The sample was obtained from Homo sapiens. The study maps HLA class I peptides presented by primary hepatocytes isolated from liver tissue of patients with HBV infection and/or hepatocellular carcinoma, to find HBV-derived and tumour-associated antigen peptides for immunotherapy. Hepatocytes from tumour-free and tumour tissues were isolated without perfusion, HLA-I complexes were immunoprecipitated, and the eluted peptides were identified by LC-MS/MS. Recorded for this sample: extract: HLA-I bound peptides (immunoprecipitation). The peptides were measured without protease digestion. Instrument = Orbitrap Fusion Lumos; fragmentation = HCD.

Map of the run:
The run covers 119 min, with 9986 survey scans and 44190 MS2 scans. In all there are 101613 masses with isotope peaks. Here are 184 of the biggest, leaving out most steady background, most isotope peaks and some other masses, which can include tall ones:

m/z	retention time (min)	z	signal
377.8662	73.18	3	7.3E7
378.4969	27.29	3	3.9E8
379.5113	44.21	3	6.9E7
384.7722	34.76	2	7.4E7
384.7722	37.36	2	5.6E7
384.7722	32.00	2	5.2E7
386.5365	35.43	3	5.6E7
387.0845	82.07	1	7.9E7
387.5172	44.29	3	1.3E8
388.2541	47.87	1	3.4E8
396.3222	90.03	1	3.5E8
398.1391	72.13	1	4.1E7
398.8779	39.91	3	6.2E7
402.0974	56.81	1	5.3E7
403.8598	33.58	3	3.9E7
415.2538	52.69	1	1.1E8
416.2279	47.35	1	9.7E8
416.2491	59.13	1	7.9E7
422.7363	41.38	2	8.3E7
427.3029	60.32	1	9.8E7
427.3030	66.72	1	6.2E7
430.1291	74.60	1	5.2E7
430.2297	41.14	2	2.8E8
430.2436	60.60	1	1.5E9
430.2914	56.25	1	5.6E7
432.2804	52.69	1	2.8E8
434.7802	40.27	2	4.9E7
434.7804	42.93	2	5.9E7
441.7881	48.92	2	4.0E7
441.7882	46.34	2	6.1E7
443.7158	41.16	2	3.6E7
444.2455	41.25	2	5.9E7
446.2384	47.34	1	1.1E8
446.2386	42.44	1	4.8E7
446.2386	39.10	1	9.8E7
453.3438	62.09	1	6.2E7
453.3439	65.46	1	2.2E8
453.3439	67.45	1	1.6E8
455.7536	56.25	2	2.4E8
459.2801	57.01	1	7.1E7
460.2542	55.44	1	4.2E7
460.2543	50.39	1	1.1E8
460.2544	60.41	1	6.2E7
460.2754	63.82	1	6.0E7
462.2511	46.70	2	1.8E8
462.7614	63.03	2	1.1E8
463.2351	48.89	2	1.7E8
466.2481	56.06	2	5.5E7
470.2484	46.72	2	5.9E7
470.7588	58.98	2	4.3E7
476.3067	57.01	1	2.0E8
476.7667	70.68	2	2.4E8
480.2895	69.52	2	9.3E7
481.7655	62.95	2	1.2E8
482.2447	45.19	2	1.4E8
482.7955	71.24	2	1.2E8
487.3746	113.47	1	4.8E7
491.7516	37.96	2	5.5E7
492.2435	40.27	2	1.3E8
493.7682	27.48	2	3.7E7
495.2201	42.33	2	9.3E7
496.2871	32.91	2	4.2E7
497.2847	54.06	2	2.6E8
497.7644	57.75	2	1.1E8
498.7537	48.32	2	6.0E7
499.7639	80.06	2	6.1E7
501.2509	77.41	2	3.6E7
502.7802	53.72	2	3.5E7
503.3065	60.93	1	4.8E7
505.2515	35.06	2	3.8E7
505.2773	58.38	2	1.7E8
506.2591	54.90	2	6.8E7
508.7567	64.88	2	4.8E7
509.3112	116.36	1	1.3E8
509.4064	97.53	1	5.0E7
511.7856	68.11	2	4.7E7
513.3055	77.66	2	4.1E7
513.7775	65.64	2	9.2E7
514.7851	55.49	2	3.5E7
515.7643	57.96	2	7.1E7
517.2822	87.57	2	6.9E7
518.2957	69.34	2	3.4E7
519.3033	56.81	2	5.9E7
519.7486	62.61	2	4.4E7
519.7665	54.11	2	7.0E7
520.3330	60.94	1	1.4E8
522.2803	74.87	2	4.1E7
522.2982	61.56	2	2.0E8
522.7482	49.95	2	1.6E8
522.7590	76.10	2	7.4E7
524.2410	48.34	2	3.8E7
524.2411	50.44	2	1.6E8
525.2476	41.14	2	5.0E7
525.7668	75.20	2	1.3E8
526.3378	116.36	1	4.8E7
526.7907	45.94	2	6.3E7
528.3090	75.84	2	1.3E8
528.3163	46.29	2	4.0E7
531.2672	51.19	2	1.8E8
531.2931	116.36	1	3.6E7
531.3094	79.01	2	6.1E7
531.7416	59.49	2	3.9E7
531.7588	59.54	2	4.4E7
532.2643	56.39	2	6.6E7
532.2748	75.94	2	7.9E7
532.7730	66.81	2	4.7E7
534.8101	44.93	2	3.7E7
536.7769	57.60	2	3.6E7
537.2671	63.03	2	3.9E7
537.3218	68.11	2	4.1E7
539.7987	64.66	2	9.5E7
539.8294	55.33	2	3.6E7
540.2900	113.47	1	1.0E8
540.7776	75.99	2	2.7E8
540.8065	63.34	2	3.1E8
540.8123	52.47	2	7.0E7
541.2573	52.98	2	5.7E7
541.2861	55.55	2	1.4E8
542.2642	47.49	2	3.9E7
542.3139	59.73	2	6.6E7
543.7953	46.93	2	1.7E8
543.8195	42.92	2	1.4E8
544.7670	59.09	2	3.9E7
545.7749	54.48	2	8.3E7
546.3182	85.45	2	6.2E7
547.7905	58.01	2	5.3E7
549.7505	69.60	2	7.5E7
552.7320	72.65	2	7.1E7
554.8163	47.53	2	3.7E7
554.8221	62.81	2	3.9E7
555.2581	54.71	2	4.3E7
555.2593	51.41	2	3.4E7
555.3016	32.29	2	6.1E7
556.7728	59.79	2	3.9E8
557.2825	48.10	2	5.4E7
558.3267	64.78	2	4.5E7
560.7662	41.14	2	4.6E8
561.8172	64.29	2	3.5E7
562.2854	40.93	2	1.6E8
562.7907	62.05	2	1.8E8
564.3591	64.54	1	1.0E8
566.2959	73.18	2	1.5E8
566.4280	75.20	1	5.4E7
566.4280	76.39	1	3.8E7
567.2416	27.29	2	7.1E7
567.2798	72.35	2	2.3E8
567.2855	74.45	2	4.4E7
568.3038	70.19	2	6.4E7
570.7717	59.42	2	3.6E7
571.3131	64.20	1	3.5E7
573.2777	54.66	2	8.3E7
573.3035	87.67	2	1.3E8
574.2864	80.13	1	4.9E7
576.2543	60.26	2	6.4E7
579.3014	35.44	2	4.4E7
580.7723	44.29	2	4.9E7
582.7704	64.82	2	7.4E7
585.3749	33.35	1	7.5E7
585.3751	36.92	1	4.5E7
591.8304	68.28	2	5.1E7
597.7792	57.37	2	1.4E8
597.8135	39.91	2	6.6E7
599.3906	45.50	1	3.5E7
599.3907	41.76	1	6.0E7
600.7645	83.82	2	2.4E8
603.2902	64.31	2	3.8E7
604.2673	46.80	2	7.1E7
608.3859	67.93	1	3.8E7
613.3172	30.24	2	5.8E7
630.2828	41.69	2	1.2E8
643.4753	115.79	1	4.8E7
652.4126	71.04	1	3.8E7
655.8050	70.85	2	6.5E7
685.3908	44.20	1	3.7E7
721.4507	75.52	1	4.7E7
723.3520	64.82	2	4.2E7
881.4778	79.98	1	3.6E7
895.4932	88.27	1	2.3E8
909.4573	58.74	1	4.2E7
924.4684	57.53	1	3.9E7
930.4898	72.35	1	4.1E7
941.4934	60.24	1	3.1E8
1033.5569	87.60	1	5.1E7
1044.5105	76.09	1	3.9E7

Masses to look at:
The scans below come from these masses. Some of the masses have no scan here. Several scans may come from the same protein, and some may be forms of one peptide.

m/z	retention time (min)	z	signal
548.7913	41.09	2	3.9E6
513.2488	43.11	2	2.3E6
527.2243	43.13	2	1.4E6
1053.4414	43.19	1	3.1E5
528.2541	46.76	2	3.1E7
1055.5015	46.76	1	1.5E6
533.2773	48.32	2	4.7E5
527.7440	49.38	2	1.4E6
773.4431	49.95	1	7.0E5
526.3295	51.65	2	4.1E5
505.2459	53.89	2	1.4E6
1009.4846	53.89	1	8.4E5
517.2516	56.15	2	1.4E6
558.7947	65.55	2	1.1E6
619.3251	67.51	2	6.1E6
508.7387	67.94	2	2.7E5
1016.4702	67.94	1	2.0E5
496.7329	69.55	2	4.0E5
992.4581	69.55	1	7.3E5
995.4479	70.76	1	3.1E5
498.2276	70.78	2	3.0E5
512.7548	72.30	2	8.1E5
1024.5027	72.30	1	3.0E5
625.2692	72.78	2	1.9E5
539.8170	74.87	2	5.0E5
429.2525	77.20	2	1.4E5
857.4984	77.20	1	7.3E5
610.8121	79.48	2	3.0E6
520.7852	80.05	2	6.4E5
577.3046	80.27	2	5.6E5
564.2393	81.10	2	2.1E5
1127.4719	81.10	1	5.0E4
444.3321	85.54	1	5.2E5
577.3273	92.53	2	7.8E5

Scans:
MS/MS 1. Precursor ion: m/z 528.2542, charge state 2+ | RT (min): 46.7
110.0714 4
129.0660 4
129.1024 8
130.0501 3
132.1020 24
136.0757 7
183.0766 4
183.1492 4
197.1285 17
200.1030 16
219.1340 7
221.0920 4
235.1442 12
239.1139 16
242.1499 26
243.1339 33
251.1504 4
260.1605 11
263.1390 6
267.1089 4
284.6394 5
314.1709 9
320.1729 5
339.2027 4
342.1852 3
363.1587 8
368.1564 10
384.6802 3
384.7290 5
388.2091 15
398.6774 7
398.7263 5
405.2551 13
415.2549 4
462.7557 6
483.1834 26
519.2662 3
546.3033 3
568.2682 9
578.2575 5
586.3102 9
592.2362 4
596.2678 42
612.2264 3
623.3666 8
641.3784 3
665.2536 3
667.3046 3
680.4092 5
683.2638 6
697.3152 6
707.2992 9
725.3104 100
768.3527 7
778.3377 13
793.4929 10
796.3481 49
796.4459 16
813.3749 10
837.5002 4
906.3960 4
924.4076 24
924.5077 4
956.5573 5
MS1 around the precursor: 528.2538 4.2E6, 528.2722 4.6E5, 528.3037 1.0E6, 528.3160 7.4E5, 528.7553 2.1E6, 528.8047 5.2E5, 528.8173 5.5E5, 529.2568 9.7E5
Explained peaks:
* 110.0714 = imm(H)
* 132.1020 = y1
* 200.1030 = int(AQ)
* 239.1139 = b2
* 242.1499 = y2-H2O
* 243.1339 = y2-NH3
* 260.1605 = y2
* 267.1089 = int(HE)
* 314.1709 = y3-NH3
* 363.1587 = b6^2+
* 368.1564 = b3
* 398.6774 = b7^2+
* 483.1834 = b4
* 578.2575 = b5-H2O
* 596.2678 = b5
* 697.3152 = a6
* 707.2992 = b6-H2O
* 725.3104 = b6
* 768.3527 = a7
* 778.3377 = b7-H2O
* 796.3481 = b7
* 906.3960 = b8-H2O
* 924.4076 = b8
Top hit: THEDIEAQI - highly likely, 85%; or something else - less likely, 15%
Likely co-fragmented peptide: VYIKHPVSL, charge 2, m/z 528.32; its peaks: y2 219.1340, b2 263.1390, y4 415.2549, b5 641.3784, y6 680.4092, y7 793.4929, b7 837.5002, y8 956.5573

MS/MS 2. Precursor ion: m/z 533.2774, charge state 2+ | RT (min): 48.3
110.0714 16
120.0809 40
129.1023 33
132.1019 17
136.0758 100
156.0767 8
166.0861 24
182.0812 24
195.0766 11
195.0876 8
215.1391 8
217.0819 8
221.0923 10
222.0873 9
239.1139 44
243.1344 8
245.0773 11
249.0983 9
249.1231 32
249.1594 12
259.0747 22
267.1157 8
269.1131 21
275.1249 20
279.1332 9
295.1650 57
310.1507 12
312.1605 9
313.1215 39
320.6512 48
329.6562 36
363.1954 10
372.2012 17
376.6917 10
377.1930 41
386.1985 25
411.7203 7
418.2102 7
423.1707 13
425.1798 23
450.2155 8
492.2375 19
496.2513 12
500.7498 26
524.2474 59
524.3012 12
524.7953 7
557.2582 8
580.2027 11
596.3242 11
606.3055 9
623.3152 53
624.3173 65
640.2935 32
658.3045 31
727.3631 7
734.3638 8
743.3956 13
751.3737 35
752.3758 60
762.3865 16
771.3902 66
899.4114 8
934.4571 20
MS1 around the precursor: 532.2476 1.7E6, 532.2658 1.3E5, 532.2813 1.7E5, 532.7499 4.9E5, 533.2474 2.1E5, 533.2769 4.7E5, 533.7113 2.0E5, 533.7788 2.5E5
Explained peaks:
* 110.0714 = imm(H)
* 132.1019 = y1
* 136.0758 = imm(Y)
* 275.1249 = b2
* 279.1332 = b5^2+
* 295.1650 = y2
* 320.6512 = b6-H2O^2+
* 329.6562 = b6^2+
* 377.1930 = b7-H2O^2+
* 386.1985 = b7^2+
* 557.2582 = b5
* 640.2935 = b6-H2O
* 658.3045 = b6
* 743.3956 = a7
* 771.3902 = b7
* 934.4571 = b8
Top hit: HHGPQTLYL - almost certain, 98%
Likely co-fragmented peptide: THADVVQM(+15.99)F, charge 2, m/z 532.25; its peaks: y1 166.0861, b2 239.1139, b3 310.1507, y2 313.1215, b4 425.1798, b5 524.2474, b6 623.3152, b7 751.3737

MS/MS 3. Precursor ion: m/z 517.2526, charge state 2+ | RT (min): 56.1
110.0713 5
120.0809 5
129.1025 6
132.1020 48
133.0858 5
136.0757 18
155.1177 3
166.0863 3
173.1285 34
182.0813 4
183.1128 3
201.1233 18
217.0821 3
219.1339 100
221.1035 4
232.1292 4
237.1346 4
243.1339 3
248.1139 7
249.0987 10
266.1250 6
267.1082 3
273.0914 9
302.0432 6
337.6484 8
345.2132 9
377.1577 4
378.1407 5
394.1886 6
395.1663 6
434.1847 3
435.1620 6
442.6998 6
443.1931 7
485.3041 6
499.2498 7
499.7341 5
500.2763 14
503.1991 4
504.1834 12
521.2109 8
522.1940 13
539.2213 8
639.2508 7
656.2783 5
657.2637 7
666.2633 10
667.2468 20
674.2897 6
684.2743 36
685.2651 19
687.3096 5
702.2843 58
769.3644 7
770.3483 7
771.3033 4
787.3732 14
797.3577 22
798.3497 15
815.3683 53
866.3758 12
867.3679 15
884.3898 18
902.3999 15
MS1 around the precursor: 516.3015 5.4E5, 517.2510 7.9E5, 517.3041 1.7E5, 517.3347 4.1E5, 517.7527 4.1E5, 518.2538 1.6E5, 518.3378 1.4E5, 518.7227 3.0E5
Explained peaks:
* 110.0713 = imm(H)
* 132.1020 = y1
* 136.0757 = imm(Y)
* 201.1233 = y2-H2O
* 219.1339 = y2
* 248.1139 = b2-H2O
* 249.0987 = b2-NH3
* 266.1250 = b2
* 267.1082 = int(HE)
* 377.1577 = b3-H2O
* 378.1407 = b3-NH3
* 395.1663 = b3
* 435.1620 = b4-NH3
* 442.6998 = b8-H2O^2+
* 443.1931 = b8-NH3^2+
* 521.2109 = b5-H2O
* 522.1940 = b5-NH3
* 539.2213 = b5
* 674.2897 = a6
* 684.2743 = b6-H2O
* 702.2843 = b6
* 787.3732 = a7
* 797.3577 = b7-H2O
* 798.3497 = b7-NH3
* 815.3683 = b7
* 884.3898 = b8-H2O
* 902.3999 = b8
Top hit: QHEGSYLSI - almost certain, 99%

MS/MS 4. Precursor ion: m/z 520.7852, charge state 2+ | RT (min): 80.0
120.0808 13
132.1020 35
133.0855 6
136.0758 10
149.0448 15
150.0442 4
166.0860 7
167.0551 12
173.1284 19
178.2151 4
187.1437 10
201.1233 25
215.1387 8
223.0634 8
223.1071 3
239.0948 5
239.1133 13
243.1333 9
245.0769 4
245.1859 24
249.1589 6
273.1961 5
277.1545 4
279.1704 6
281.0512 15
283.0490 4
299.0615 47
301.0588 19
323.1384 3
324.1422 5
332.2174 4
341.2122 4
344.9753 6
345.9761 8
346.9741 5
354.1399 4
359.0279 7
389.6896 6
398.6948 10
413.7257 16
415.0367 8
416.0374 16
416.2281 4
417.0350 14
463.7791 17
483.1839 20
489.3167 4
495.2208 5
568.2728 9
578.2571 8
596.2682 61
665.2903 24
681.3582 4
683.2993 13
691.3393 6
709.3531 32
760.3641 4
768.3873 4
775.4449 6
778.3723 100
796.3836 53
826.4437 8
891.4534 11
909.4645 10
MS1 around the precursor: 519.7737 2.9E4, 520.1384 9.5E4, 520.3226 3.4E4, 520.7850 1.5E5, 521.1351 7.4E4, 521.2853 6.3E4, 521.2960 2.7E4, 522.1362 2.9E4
Explained peaks:
* 132.1020 = y1
* 173.1284 = int(IS-CO)
* 201.1233 = int(IS)
* 215.1387 = int(EL-CO)
* 239.1133 = b2
* 243.1333 = int(EL)
* 245.0769 = int(DE)
* 245.1859 = y2
* 332.2174 = y3
* 354.1399 = b3
* 389.6896 = b7-H2O^2+
* 398.6948 = b7^2+
* 483.1839 = b4
* 495.2208 = int(HDEL)
* 568.2728 = a5
* 578.2571 = b5-H2O
* 596.2682 = b5
* 681.3582 = a6
* 691.3393 = b6-H2O
* 709.3531 = b6
* 768.3873 = a7
* 778.3723 = b7-H2O
* 796.3836 = b7
* 891.4534 = b8-H2O
* 909.4645 = b8
Top hit: THDELISLL - almost certain, 99%

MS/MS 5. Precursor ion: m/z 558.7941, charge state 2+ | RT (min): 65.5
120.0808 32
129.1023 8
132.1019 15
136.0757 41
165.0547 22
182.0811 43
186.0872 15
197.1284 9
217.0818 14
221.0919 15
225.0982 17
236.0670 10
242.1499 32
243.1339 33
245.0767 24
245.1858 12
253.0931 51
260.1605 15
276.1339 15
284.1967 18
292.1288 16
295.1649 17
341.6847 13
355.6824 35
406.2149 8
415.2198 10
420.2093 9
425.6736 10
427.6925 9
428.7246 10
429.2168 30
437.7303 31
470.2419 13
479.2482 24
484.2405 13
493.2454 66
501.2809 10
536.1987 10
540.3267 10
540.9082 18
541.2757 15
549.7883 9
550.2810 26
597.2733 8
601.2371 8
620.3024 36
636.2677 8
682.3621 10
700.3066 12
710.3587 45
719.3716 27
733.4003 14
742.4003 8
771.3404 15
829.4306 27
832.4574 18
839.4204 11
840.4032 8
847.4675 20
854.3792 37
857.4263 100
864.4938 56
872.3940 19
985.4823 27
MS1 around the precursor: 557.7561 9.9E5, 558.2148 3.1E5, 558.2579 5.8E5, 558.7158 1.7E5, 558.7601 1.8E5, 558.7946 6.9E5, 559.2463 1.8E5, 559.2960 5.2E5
Explained peaks:
* 120.0808 = imm(F)
* 132.1019 = y1
* 225.0982 = a2
* 242.1499 = y2-H2O
* 243.1339 = y2-NH3
* 253.0931 = b2
* 260.1605 = y2
* 276.1339 = int(FQ)
* 355.6824 = b6^2+
* 420.2093 = b7-H2O^2+
* 429.2168 = b7^2+
* 484.2405 = b8-H2O^2+
* 493.2454 = b8^2+
* 501.2809 = y8^2+
* 549.7883 = precursor-H2O^2+
* 550.2810 = precursor-NH3^2+
* 597.2733 = b5
* 682.3621 = a6
* 710.3587 = b6
* 829.4306 = a7
* 839.4204 = b7-H2O
* 840.4032 = b7-NH3
* 847.4675 = y7-NH3
* 857.4263 = b7
* 864.4938 = y7
* 985.4823 = b8
Top hit: DHSRTLFQL - almost certain, 99%

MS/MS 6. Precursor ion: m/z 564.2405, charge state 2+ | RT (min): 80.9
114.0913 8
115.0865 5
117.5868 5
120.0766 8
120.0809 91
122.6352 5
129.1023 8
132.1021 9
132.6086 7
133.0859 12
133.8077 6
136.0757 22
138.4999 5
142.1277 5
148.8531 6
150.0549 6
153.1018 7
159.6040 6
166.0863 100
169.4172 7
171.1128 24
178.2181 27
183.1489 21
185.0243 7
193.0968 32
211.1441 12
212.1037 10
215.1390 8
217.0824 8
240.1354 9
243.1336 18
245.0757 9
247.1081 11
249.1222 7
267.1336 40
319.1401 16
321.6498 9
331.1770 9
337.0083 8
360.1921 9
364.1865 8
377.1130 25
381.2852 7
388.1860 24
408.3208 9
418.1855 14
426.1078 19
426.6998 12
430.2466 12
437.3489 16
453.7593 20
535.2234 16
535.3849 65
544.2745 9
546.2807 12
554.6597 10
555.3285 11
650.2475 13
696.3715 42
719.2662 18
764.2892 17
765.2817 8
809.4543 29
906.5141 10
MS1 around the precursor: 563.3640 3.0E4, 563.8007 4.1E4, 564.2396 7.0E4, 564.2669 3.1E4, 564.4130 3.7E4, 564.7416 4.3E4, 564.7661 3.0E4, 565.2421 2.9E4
Explained peaks:
* 120.0809 = imm(F)
* 136.0757 = imm(Y)
* 166.0863 = y1
* 247.1081 = a2
* 249.1222 = y2-H2O
* 267.1336 = y2
* 360.1921 = a3
* 364.1865 = y3
* 377.1130 = int(M(+15.99)DN)
* 388.1860 = b3
* 535.2234 = b4
* 650.2475 = b5
* 764.2892 = b6
Top hit: (-17.03)-QYLM(+15.99)DNPTF - almost certain, 99%

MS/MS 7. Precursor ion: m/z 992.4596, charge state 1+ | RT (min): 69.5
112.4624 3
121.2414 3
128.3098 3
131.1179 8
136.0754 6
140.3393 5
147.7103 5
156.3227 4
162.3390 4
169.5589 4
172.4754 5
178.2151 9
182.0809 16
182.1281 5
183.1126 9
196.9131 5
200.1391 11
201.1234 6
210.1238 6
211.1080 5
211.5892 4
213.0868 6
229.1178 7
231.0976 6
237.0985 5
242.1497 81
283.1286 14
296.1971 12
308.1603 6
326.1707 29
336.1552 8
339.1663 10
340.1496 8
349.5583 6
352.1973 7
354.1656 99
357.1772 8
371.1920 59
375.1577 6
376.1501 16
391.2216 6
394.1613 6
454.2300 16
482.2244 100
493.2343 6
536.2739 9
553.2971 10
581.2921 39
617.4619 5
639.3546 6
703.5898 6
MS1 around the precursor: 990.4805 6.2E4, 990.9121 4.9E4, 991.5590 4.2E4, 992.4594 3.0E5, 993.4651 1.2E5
Explained peaks:
* 136.0754 = imm(Y)
* 182.0809 = y1
* 201.1234 = int(VE-CO)
* 211.1080 = int(VE-H2O)
* 213.0868 = a2
* 229.1178 = int(VE)
* 231.0976 = int(ET)
* 242.1497 = int(LQ)
* 283.1286 = y2
* 326.1707 = a3
* 339.1663 = int(QVE-H2O)
* 354.1656 = b3
* 357.1772 = int(QVE)
* 371.1920 = int(ELQ)
* 394.1613 = y3-H2O
* 454.2300 = a4
* 482.2244 = b4
* 553.2971 = a5
* 581.2921 = b5
Top hit: (-17.03)-QELQVETY - almost certain, 99%

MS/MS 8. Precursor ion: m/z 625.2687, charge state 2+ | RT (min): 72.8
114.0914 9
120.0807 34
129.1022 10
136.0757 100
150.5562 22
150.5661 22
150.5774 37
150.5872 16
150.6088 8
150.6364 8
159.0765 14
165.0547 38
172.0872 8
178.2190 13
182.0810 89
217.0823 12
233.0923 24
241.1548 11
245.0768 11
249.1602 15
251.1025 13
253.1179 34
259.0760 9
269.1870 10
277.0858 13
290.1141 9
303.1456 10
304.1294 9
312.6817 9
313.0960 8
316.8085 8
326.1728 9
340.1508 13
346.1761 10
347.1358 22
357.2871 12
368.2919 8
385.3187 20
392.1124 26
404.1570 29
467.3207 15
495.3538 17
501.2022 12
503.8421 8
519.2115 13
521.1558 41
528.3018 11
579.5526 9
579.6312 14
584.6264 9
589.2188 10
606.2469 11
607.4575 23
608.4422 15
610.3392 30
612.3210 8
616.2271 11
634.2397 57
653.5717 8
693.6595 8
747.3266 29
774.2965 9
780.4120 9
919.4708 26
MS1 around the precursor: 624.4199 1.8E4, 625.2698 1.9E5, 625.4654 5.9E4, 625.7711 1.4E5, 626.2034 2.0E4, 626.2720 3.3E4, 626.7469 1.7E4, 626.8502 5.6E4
Explained peaks:
* 136.0757 = imm(Y)
* 182.0810 = y1
* 217.0823 = a2
* 245.0768 = b2
* 253.1179 = y2
* 340.1508 = y3
* 392.1124 = b3
* 519.2115 = int(EM(+15.99)EL)
* 521.1558 = b4
* 606.2469 = a5
* 616.2271 = b5-H2O
* 634.2397 = b5
* 747.3266 = b6
Top hit: DEM(+15.99)ELLYSAY - almost certain, 99%

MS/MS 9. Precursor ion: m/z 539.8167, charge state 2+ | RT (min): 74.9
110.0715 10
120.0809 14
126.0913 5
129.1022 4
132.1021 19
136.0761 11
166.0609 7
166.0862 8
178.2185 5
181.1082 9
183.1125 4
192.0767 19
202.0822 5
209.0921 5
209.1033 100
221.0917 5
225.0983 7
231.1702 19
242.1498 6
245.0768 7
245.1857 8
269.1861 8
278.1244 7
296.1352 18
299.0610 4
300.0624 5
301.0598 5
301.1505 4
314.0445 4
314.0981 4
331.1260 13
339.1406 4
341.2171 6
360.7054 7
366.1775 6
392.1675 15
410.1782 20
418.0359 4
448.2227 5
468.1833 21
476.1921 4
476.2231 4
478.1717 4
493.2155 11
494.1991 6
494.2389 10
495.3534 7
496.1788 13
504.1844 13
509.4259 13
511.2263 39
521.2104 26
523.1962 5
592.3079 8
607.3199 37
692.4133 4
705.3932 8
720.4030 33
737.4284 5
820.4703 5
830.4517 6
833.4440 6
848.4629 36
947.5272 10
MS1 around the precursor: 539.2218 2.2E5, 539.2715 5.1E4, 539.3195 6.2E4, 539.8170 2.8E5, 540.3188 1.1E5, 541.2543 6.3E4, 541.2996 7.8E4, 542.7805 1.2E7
Explained peaks:
* 110.0715 = imm(H)
* 132.1021 = y1
* 231.1702 = y2
* 341.2171 = y3-H2O
* 360.7054 = b6^2+
* 366.1775 = b3
* 476.2231 = b4-H2O
* 494.2389 = b4
* 607.3199 = b5
* 692.4133 = a6
* 720.4030 = b6
* 820.4703 = a7
* 830.4517 = b7-H2O
* 848.4629 = b7
* 947.5272 = b8
Top hit: EHVQLLQVI - highly likely, 95%

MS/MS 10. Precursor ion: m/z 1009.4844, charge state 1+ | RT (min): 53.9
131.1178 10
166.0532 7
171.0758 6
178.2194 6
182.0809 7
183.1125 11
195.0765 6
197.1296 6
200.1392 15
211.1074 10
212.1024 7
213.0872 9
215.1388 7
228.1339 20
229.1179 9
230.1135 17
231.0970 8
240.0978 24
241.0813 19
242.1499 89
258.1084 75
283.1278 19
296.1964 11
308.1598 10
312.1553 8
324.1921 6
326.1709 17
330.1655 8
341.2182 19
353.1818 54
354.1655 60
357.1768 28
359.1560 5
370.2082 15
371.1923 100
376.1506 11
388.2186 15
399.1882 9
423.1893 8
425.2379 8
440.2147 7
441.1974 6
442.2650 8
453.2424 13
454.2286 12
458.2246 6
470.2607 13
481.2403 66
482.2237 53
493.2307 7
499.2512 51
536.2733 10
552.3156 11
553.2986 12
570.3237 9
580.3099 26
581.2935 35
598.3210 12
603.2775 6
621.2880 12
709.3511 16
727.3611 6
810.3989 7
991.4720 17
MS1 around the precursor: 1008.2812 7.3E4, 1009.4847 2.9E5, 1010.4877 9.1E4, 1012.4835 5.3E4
Relative to scan 7, this peptide measures about 17.02 Da heavier. Recurring here: scan 7's y1 and y2. Shifted by that mass: scan 7's b3 to 371.1923, b4 to 499.2512, b5 to 598.3210.
Explained peaks:
* 182.0809 = y1
* 200.1392 = int(QV-CO)
* 211.1074 = int(VE-H2O)
* 213.0872 = int(ET-H2O)
* 228.1339 = int(QV)
* 229.1179 = int(VE)
* 230.1135 = a2
* 231.0970 = int(ET)
* 242.1499 = int(LQ)
* 258.1084 = b2
* 283.1278 = y2
* 312.1553 = int(VET-H2O)
* 330.1655 = int(VET)
* 341.2182 = int(LQV)
* 357.1768 = int(QVE)
* 371.1923 = b3
* 458.2246 = int(QVET)
* 470.2607 = int(ELQV)
* 481.2403 = b4-H2O
* 482.2237 = b4-NH3
* 493.2307 = y4-H2O
* 499.2512 = b4
* 570.3237 = a5
* 580.3099 = b5-H2O
* 581.2935 = b5-NH3
* 598.3210 = b5
* 621.2880 = y5-H2O
* 709.3511 = b6-H2O
* 727.3611 = b6
* 810.3989 = b7-H2O
* 991.4720 = precursor-H2O
Top hit: QELQVETY - almost certain, 99%

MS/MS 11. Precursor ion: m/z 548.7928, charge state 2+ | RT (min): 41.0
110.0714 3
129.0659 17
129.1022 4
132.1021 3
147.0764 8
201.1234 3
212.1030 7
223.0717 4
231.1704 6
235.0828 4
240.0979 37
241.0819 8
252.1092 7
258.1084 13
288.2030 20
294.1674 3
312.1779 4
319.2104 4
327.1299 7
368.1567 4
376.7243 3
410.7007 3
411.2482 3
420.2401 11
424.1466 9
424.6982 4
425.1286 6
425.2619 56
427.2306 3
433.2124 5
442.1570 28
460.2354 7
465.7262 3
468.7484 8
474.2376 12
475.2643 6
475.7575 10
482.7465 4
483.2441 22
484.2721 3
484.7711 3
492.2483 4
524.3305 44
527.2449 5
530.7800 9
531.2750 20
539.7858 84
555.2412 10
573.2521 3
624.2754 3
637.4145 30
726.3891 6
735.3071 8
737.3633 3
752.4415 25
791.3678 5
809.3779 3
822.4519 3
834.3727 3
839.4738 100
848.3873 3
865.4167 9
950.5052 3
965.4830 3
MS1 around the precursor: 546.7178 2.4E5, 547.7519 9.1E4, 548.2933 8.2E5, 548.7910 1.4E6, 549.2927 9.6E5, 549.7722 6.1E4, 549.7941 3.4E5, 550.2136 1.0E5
Explained peaks:
* 110.0714 = imm(H)
* 132.1021 = y1
* 240.0979 = b2-H2O
* 241.0819 = b2-NH3
* 258.1084 = b2
* 288.2030 = y2
* 294.1674 = int(HR)
* 319.2104 = y5^2+
* 327.1299 = b3-H2O
* 376.7243 = y6^2+
* 420.2401 = y7^2+
* 425.2619 = y3
* 442.1570 = b4-H2O
* 474.2376 = b8-H2O^2+
* 475.2643 = y8-H2O^2+
* 475.7575 = y8-NH3^2+
* 483.2441 = b8^2+
* 484.2721 = y8^2+
* 524.3305 = y4
* 539.7858 = precursor-H2O^2+
* 555.2412 = b5-H2O
* 573.2521 = b5
* 637.4145 = y5
* 752.4415 = y6
* 791.3678 = b7-H2O
* 809.3779 = b7
* 822.4519 = y7-NH3
* 839.4738 = y7
* 950.5052 = y8-NH3
* 965.4830 = b8
Top hit: EQSDLVHRI - almost certain, 99%

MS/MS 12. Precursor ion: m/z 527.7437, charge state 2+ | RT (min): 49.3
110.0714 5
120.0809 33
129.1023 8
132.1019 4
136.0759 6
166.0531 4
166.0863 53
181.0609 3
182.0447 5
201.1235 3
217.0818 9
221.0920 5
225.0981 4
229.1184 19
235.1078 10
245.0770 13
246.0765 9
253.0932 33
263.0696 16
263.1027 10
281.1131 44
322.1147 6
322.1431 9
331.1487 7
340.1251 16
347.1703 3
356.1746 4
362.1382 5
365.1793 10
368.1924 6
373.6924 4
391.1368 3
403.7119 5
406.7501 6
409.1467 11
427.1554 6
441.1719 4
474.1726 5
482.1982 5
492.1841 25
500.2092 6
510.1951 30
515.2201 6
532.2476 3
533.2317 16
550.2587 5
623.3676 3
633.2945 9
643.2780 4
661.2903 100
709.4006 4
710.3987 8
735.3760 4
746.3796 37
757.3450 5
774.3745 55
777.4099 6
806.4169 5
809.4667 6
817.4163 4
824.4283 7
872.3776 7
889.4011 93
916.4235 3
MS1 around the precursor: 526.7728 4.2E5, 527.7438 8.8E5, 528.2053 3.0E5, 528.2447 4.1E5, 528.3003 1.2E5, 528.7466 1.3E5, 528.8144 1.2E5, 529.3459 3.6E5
Explained peaks:
* 120.0809 = imm(F)
* 166.0863 = y1
* 201.1235 = int(LD-CO)
* 229.1184 = int(LD)
* 263.1027 = y2-H2O
* 281.1131 = y2
* 322.1431 = b6-H2O^2+
* 331.1487 = b6^2+
* 515.2201 = b5-H2O
* 533.2317 = b5
* 633.2945 = a6
* 643.2780 = b6-H2O
* 661.2903 = b6
* 746.3796 = a7
* 757.3450 = b7-NH3
* 774.3745 = b7
* 872.3776 = b8-NH3
* 889.4011 = b8
Top hit: SRDSSQLDF - almost certain, 99%

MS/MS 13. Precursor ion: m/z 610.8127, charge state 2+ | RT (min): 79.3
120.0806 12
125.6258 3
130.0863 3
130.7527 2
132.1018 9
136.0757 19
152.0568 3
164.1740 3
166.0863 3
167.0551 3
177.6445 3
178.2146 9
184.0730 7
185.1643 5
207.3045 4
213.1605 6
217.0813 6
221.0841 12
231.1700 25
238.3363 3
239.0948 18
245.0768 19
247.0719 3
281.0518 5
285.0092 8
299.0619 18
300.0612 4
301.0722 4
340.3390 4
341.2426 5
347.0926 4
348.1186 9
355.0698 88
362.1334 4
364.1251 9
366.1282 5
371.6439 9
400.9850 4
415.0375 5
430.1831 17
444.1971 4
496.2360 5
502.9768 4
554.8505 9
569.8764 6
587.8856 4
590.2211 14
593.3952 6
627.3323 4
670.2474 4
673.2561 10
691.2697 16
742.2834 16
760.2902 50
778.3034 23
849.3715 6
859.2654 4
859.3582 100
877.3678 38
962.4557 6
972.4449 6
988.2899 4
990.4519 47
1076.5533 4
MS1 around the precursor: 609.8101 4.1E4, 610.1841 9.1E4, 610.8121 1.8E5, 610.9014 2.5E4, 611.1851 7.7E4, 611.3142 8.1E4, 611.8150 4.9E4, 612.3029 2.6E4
Explained peaks:
* 132.1018 = y1
* 213.1605 = y2-H2O
* 231.1700 = y2
* 364.1251 = b3
* 430.1831 = b8-H2O^2+
* 590.2211 = b5
* 627.3323 = int(PETSVL)
* 673.2561 = b6-H2O
* 691.2697 = b6
* 760.2902 = b7-H2O
* 778.3034 = b7
* 849.3715 = a8
* 859.3582 = b8-H2O
* 877.3678 = b8
* 962.4557 = a9
* 972.4449 = b9-H2O
* 990.4519 = b9
Top hit: (-17.03)-QHDPETSVLVL - almost certain, 99%

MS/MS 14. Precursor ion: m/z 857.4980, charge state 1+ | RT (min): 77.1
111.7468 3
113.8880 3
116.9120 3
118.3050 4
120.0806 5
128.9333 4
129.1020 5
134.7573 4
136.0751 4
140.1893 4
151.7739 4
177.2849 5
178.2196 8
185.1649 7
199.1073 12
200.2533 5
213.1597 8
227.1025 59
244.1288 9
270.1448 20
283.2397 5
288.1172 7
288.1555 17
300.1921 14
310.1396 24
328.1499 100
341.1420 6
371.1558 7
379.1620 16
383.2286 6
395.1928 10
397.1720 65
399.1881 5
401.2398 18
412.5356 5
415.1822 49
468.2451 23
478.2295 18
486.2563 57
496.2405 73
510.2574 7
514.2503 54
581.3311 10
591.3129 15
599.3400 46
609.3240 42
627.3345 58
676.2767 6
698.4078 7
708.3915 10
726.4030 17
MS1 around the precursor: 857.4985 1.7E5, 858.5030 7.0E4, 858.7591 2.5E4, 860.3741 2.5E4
Relative to scan 13, this peptide measures about 363.12 Da lighter. Moved by the same mass: that scan's b5 to 227.1025 (b2 here), b6 to 328.1499 (b3 here), b7 to 415.1822 (b4 here), b8 to 514.2503 (b5 here), b9 to 627.3345 (b6 here).
Explained peaks:
* 199.1073 = a2
* 213.1597 = y2-H2O
* 227.1025 = b2
* 270.1448 = int(TSV-H2O)
* 288.1555 = int(TSV)
* 300.1921 = int(SVL)
* 328.1499 = b3
* 397.1720 = b4-H2O
* 401.2398 = int(TSVL)
* 415.1822 = b4
* 486.2563 = a5
* 496.2405 = b5-H2O
* 514.2503 = b5
* 599.3400 = a6
* 609.3240 = b6-H2O
* 627.3345 = b6
* 698.4078 = a7
* 708.3915 = b7-H2O
* 726.4030 = b7
Top hit: PETSVLVL - almost certain, 99%

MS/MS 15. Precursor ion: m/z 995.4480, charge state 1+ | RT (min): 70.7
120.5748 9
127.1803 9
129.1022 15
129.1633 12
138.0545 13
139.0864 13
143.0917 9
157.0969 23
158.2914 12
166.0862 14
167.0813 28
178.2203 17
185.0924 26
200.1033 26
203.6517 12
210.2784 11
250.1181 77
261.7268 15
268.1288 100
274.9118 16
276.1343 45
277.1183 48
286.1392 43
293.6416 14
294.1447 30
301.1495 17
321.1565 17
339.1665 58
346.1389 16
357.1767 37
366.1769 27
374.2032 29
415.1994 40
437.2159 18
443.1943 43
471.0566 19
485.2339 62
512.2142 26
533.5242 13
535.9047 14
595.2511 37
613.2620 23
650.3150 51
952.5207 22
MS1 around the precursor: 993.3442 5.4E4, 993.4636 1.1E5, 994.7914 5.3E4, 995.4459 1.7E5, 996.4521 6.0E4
Explained peaks:
* 166.0862 = y1
* 276.1343 = y2-H2O
* 294.1447 = y2
* 346.1389 = b3
* 415.1994 = a4
* 443.1943 = b4
* 512.2142 = b5-H2O
* 613.2620 = b6-H2O
* 650.3150 = y6
Top hit: (-17.03)-QYAPSTAQF - almost certain, 99%

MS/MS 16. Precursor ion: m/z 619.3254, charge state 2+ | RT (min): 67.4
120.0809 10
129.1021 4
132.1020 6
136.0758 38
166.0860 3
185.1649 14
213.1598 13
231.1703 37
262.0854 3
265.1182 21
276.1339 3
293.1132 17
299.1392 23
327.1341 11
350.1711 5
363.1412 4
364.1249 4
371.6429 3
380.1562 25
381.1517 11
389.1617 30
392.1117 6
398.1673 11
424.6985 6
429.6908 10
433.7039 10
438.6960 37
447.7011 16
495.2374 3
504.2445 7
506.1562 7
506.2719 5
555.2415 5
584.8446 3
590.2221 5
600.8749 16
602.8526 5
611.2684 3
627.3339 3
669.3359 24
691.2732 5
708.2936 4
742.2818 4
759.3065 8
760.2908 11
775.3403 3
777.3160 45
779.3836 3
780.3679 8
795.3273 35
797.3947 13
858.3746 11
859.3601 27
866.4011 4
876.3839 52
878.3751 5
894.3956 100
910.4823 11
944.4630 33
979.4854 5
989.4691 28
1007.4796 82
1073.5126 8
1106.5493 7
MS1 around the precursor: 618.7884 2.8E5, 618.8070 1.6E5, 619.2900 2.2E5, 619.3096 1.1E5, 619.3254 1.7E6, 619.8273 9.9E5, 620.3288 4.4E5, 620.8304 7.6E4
Against scan 13, this peptide measures about 17.03 Da heavier. Recurring here: that scan's y1 and y2. Moved by the same mass: that scan's b3 to 381.1517, b6 to 708.2936, b7 to 795.3273, b8 to 894.3956, b9 to 1007.4796.
Explained peaks:
* 132.1020 = y1
* 213.1598 = y2-H2O
* 231.1703 = y2
* 363.1412 = b3-H2O
* 364.1249 = b3-NH3
* 381.1517 = b3
* 389.1617 = b7-H2O^2+
* 398.1673 = b7^2+
* 438.6960 = b8-H2O^2+
* 447.7011 = b8^2+
* 495.2374 = b9-H2O^2+
* 504.2445 = b9^2+
* 590.2221 = b5-NH3
* 627.3339 = int(PETSVL)
* 691.2732 = b6-NH3
* 708.2936 = b6
* 777.3160 = b7-H2O
* 795.3273 = b7
* 866.4011 = a8
* 876.3839 = b8-H2O
* 894.3956 = b8
* 979.4854 = a9
* 989.4691 = b9-H2O
* 1007.4796 = b9
* 1106.5493 = b10
Top hit: QHDPETSVLVL - almost certain, 99%
Likely co-fragmented peptide: YEFQYRPSF, charge 2, m/z 618.79; its peaks: y1 166.0860, b2 293.1132, y3 350.1711, y4 506.2719, y5 669.3359, y6 797.3947, y7 944.4630, y8 1073.5126

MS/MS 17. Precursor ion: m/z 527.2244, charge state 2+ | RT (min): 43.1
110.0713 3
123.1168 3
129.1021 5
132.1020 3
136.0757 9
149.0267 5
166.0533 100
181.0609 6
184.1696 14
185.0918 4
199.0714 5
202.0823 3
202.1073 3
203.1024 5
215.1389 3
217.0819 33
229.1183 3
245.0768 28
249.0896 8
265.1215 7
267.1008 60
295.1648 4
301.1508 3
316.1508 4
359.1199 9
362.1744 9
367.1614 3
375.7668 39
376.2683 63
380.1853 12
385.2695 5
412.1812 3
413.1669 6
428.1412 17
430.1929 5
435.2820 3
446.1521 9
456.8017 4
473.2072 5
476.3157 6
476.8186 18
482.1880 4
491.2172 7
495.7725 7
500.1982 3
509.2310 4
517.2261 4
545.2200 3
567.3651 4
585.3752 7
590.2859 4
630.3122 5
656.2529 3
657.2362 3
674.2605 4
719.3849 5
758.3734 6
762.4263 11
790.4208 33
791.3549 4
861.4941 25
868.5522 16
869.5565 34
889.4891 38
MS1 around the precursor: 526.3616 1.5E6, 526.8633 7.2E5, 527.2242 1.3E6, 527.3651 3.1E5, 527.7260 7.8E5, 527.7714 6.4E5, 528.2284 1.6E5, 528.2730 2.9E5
Explained peaks:
* 166.0533 = y1
* 202.0823 = int(NS)
* 203.1024 = y2-CH4SO
* 215.1389 = int(LT)
* 217.0819 = a2
* 229.1183 = int(VE)
* 245.0768 = b2
* 249.0896 = y2-H2O
* 267.1008 = y2
* 301.1508 = int(NSV)
* 316.1508 = int(SVE)
* 359.1199 = b3
* 362.1744 = y3-H2O
* 380.1853 = y3
* 428.1412 = b4-H2O
* 430.1929 = int(ENSV)
* 446.1521 = b4
* 491.2172 = y4-H2O
* 509.2310 = y4
* 517.2261 = a5
* 545.2200 = b5
* 590.2859 = y5-H2O
* 656.2529 = b6-H2O
* 657.2362 = b6-NH3
* 674.2605 = b6
* 791.3549 = y7-H2O
Top hit: DENSVELTM(+15.99) - almost certain, 99%

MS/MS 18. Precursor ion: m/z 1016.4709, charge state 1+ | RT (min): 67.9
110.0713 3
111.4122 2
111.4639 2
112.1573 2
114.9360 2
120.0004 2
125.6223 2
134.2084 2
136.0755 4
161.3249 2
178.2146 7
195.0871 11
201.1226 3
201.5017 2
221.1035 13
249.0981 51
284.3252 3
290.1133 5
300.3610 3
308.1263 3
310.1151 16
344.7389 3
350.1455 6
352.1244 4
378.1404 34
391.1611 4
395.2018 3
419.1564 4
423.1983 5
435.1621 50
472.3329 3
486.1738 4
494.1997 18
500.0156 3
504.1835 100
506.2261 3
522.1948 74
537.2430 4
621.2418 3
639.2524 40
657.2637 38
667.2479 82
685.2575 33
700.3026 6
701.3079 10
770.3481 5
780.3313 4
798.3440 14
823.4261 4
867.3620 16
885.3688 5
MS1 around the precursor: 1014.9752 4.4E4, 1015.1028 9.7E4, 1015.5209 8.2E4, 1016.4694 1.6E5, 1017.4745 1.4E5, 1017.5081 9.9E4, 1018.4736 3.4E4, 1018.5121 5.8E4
Against scan 3, this peptide measures about 17.03 Da lighter. Moved by the same mass: scan 3's b2 to 249.0981, b3 to 378.1404, b5 to 522.1948, b6 to 685.2575, b7 to 798.3440.
Explained peaks:
* 110.0713 = imm(H)
* 136.0755 = imm(Y)
* 201.1226 = y2-H2O
* 221.1035 = a2
* 249.0981 = b2
* 290.1133 = int(GSY-H2O)
* 308.1263 = int(GSY)
* 350.1455 = a3
* 378.1404 = b3
* 435.1621 = b4
* 494.1997 = a5
* 504.1835 = b5-H2O
* 522.1948 = b5
* 657.2637 = a6
* 667.2479 = b6-H2O
* 685.2575 = b6
* 770.3481 = a7
* 780.3313 = b7-H2O
* 798.3440 = b7
* 867.3620 = b8-H2O
* 885.3688 = b8
Top hit: (-17.03)-QHEGSYLSI - almost certain, 99%

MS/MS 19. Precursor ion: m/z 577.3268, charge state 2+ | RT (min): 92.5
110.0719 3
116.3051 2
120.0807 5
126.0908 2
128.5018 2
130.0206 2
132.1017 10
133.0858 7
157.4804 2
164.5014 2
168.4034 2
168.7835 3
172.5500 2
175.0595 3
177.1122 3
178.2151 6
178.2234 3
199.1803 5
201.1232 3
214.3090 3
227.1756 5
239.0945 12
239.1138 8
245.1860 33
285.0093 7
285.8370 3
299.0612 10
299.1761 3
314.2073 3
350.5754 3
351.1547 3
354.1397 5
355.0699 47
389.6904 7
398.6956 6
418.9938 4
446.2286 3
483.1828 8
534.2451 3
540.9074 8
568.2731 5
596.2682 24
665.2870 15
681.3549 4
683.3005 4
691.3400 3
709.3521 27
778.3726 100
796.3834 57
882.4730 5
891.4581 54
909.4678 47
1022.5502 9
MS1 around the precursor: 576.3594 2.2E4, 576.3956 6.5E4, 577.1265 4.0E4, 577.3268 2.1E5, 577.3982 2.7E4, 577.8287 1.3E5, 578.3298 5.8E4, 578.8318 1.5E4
Compared with scan 4, the neutral mass is about 113.08 Da heavier. Shared peaks include scan 4's b4, b5, b6, b7, b7^2+, b8, y1 and y2.
Explained peaks:
* 110.0719 = imm(H)
* 132.1017 = y1
* 201.1232 = int(IS)
* 227.1756 = y2-H2O
* 239.1138 = b2
* 245.1860 = y2
* 314.2073 = int(LIS)
* 354.1397 = b3
* 389.6904 = b7-H2O^2+
* 398.6956 = b7^2+
* 446.2286 = b8-H2O^2+
* 483.1828 = b4
* 568.2731 = a5
* 596.2682 = b5
* 681.3549 = a6
* 691.3400 = b6-H2O
* 709.3521 = b6
* 778.3726 = b7-H2O
* 796.3834 = b7
* 891.4581 = b8-H2O
* 909.4678 = b8
* 1022.5502 = b9
Top hit: THDELISLLL - almost certain, 99%

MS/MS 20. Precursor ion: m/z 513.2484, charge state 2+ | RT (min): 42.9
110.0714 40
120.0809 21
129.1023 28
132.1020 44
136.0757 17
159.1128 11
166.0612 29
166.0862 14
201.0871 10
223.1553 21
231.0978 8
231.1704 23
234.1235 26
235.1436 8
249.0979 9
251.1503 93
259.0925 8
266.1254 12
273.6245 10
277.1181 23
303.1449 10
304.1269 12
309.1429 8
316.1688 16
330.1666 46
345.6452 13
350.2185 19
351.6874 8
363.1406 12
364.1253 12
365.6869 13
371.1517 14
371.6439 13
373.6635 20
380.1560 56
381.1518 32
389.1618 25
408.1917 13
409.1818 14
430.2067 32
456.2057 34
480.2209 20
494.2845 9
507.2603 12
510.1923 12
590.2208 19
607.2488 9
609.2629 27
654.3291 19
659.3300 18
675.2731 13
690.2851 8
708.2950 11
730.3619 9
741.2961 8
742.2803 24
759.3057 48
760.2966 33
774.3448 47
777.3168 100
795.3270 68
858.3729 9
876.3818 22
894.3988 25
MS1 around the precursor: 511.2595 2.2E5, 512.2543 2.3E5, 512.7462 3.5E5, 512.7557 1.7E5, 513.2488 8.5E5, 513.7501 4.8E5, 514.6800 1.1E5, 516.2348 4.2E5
Compared with scan 16, the neutral mass is about 212.15 Da lighter. Recurring here: that scan's b3, b6, b7, b8, y1 and y2.
Explained peaks:
* 110.0714 = imm(H)
* 132.1020 = y1
* 231.1704 = y2
* 249.0979 = b2-NH3
* 266.1254 = b2
* 304.1269 = b5^2+
* 345.6452 = b6-H2O^2+
* 363.1406 = b3-H2O
* 364.1253 = b3-NH3
* 381.1518 = b3
* 389.1618 = b7-H2O^2+
* 590.2208 = b5-NH3
* 607.2488 = b5
* 690.2851 = b6-H2O
* 708.2950 = b6
* 777.3168 = b7-H2O
* 795.3270 = b7
* 876.3818 = b8-H2O
* 894.3988 = b8
Top hit: QHDPETSVL - almost certain, 99%

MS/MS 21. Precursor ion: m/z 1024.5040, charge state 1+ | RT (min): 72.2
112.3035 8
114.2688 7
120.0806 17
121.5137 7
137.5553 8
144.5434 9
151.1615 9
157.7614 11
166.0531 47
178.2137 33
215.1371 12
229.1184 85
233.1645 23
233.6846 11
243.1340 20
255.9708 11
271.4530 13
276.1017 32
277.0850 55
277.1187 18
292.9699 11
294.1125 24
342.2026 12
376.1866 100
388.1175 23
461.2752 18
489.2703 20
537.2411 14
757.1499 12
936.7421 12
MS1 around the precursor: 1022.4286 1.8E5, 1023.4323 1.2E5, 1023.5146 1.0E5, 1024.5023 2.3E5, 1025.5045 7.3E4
Explained peaks:
* 120.0806 = imm(F)
* 166.0531 = y1
* 215.1371 = int(LE-CO)
* 229.1184 = b2
* 243.1340 = int(LE)
* 276.1017 = y2-H2O
* 277.1187 = int(EF)
* 294.1125 = y2
* 376.1866 = b3
* 461.2752 = a4
* 489.2703 = b4
Top hit: VEFILEQM(+15.99) - almost certain, 99%

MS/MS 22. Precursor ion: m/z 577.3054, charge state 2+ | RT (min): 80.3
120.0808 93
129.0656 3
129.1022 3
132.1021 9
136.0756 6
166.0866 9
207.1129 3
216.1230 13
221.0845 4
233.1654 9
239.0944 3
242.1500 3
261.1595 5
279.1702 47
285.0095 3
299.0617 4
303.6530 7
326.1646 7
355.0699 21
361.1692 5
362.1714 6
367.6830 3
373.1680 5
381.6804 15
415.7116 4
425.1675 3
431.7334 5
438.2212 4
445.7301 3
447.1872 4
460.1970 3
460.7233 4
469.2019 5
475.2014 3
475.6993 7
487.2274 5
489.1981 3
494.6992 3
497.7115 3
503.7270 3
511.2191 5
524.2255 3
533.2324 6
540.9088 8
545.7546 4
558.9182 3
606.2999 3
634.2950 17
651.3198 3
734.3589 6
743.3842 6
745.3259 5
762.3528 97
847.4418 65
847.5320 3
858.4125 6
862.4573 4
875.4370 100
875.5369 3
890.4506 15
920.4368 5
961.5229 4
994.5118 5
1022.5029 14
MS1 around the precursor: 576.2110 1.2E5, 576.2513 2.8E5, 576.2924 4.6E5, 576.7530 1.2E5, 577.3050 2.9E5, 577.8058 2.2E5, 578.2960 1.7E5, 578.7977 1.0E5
Explained peaks:
* 120.0808 = imm(F)
* 132.1021 = y1
* 242.1500 = int(QI)
* 261.1595 = y2-H2O
* 279.1702 = y2
* 373.1680 = b6-NH3^2+
* 381.6804 = b6^2+
* 438.2212 = b7^2+
* 487.2274 = b4
* 606.2999 = a5
* 634.2950 = b5
* 734.3589 = a6
* 745.3259 = b6-NH3
* 762.3528 = b6
* 847.4418 = a7
* 858.4125 = b7-NH3
* 875.4370 = b7
* 994.5118 = a8
* 1022.5029 = b8
Top hit: NRESFQIFL - almost certain, 99%

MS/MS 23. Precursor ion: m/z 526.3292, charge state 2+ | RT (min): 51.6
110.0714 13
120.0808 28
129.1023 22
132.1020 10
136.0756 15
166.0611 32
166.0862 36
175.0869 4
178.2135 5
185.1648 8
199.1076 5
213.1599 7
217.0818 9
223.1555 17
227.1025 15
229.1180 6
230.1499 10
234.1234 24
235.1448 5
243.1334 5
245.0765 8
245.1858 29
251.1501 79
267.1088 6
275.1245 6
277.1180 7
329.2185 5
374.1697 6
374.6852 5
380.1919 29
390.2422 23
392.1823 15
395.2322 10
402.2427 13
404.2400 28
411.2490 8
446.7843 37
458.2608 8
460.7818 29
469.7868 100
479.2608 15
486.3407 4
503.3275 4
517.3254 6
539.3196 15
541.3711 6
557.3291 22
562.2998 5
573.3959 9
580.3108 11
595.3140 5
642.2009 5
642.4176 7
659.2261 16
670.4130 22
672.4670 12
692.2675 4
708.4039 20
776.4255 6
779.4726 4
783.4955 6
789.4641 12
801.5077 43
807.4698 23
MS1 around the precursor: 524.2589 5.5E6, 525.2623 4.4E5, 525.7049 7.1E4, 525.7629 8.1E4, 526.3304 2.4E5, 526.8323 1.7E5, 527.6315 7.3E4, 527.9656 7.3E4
Explained peaks:
* 110.0714 = imm(H)
* 132.1020 = y1
* 185.1648 = int(VL-CO)
* 213.1599 = int(VL)
* 223.1555 = a2
* 229.1180 = int(EV)
* 230.1499 = int(TK)
* 245.1858 = y2
* 251.1501 = b2
* 267.1088 = int(HE)
* 329.2185 = int(VTK)
* 380.1919 = b3
* 395.2322 = b7-H2O^2+
* 404.2400 = b7^2+
* 458.2608 = int(EVTK)
* 460.7818 = b8^2+
* 469.7868 = y8^2+
* 479.2608 = b4
* 517.3254 = precursor-H2O^2+
* 562.2998 = b5-H2O
* 573.3959 = y5
* 580.3108 = b5
* 672.4670 = y6
* 708.4039 = b6
* 779.4726 = a7
* 783.4955 = y7-H2O
* 789.4641 = b7-H2O
* 801.5077 = y7
* 807.4698 = b7
Top hit: IHEVTKVLL - almost certain, 99%

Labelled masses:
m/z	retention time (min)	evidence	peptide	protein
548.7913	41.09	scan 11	EQSDLVHRI	PSMD12
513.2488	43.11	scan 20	QHDPETSVL	GANAB
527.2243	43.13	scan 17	DENSVELTM(+15.99)	GANAB
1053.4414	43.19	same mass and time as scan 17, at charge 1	DENSVELTM(+15.99)	GANAB
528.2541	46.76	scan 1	THEDIEAQI	-
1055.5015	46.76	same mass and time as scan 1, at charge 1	THEDIEAQI	-
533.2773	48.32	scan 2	HHGPQTLYL	GANAB
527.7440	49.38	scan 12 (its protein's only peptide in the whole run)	SRDSSQLDF	RBM6 (rests on one peptide)
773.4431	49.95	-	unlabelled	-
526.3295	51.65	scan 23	IHEVTKVLL	GANAB
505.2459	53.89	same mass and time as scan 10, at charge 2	QELQVETY	PSMD12
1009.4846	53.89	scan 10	QELQVETY	PSMD12
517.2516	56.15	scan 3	QHEGSYLSI	PSMD12
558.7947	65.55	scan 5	DHSRTLFQL	BRD9
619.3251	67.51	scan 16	QHDPETSVLVL	GANAB
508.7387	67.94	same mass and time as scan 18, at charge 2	(-17.03)-QHEGSYLSI	PSMD12
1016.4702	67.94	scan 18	(-17.03)-QHEGSYLSI	PSMD12
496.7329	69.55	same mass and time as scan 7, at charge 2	(-17.03)-QELQVETY	PSMD12
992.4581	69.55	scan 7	(-17.03)-QELQVETY	PSMD12
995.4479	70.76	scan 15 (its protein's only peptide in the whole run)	(-17.03)-QYAPSTAQF	ZMIZ2 (rests on one peptide)
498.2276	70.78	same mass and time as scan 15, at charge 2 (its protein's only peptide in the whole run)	(-17.03)-QYAPSTAQF	ZMIZ2 (rests on one peptide)
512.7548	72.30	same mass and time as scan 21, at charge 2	VEFILEQM(+15.99)	PSMD12
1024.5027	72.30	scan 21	VEFILEQM(+15.99)	PSMD12
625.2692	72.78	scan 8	DEM(+15.99)ELLYSAY	BRD9
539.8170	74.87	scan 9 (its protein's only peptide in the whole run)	EHVQLLQVI	PPARG (rests on one peptide)
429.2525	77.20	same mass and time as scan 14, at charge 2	PETSVLVL	GANAB
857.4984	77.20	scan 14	PETSVLVL	GANAB
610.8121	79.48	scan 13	(-17.03)-QHDPETSVLVL	GANAB
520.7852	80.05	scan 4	THDELISLL	RAB11FIP5
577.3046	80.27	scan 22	NRESFQIFL	PRPF40A
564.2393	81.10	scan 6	(-17.03)-QYLM(+15.99)DNPTF	PRPF40A
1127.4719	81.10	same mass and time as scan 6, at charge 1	(-17.03)-QYLM(+15.99)DNPTF	PRPF40A
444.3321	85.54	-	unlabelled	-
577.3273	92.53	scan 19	THDELISLLL	RAB11FIP5

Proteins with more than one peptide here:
- Scans 2, 13, 14, 16, 17, 20 and 23: 6 peptides of Neutral alpha-glucosidase AB (GANAB, Q14697). These scans cover residues 79-87, 134-142, 785-793 and 918-928 of its 944 residues.
- Scans 3, 7, 10, 11, 18 and 21: 4 peptides of 26S proteasome non-ATPase regulatory subunit 12 (PSMD12, O00232). These scans cover residues 167-174, 183-190, 235-243 and 282-290 of its 456 residues.
- Scans 4 and 19: 2 peptides of Rab11 family-interacting protein 5 (RAB11FIP5, Q9BXF6). These scans cover residues 601-610 of its 653 residues.
- Scans 5 and 8: 2 peptides of Bromodomain-containing protein 9 (BRD9, Q9H8M2). These scans cover residues 404-413 and 451-459 of its 597 residues.
- Scans 6 and 22: 2 peptides of Pre-mRNA-processing factor 40 homolog A (PRPF40A, O75400). These scans cover residues 555-563 and 610-618 of its 957 residues.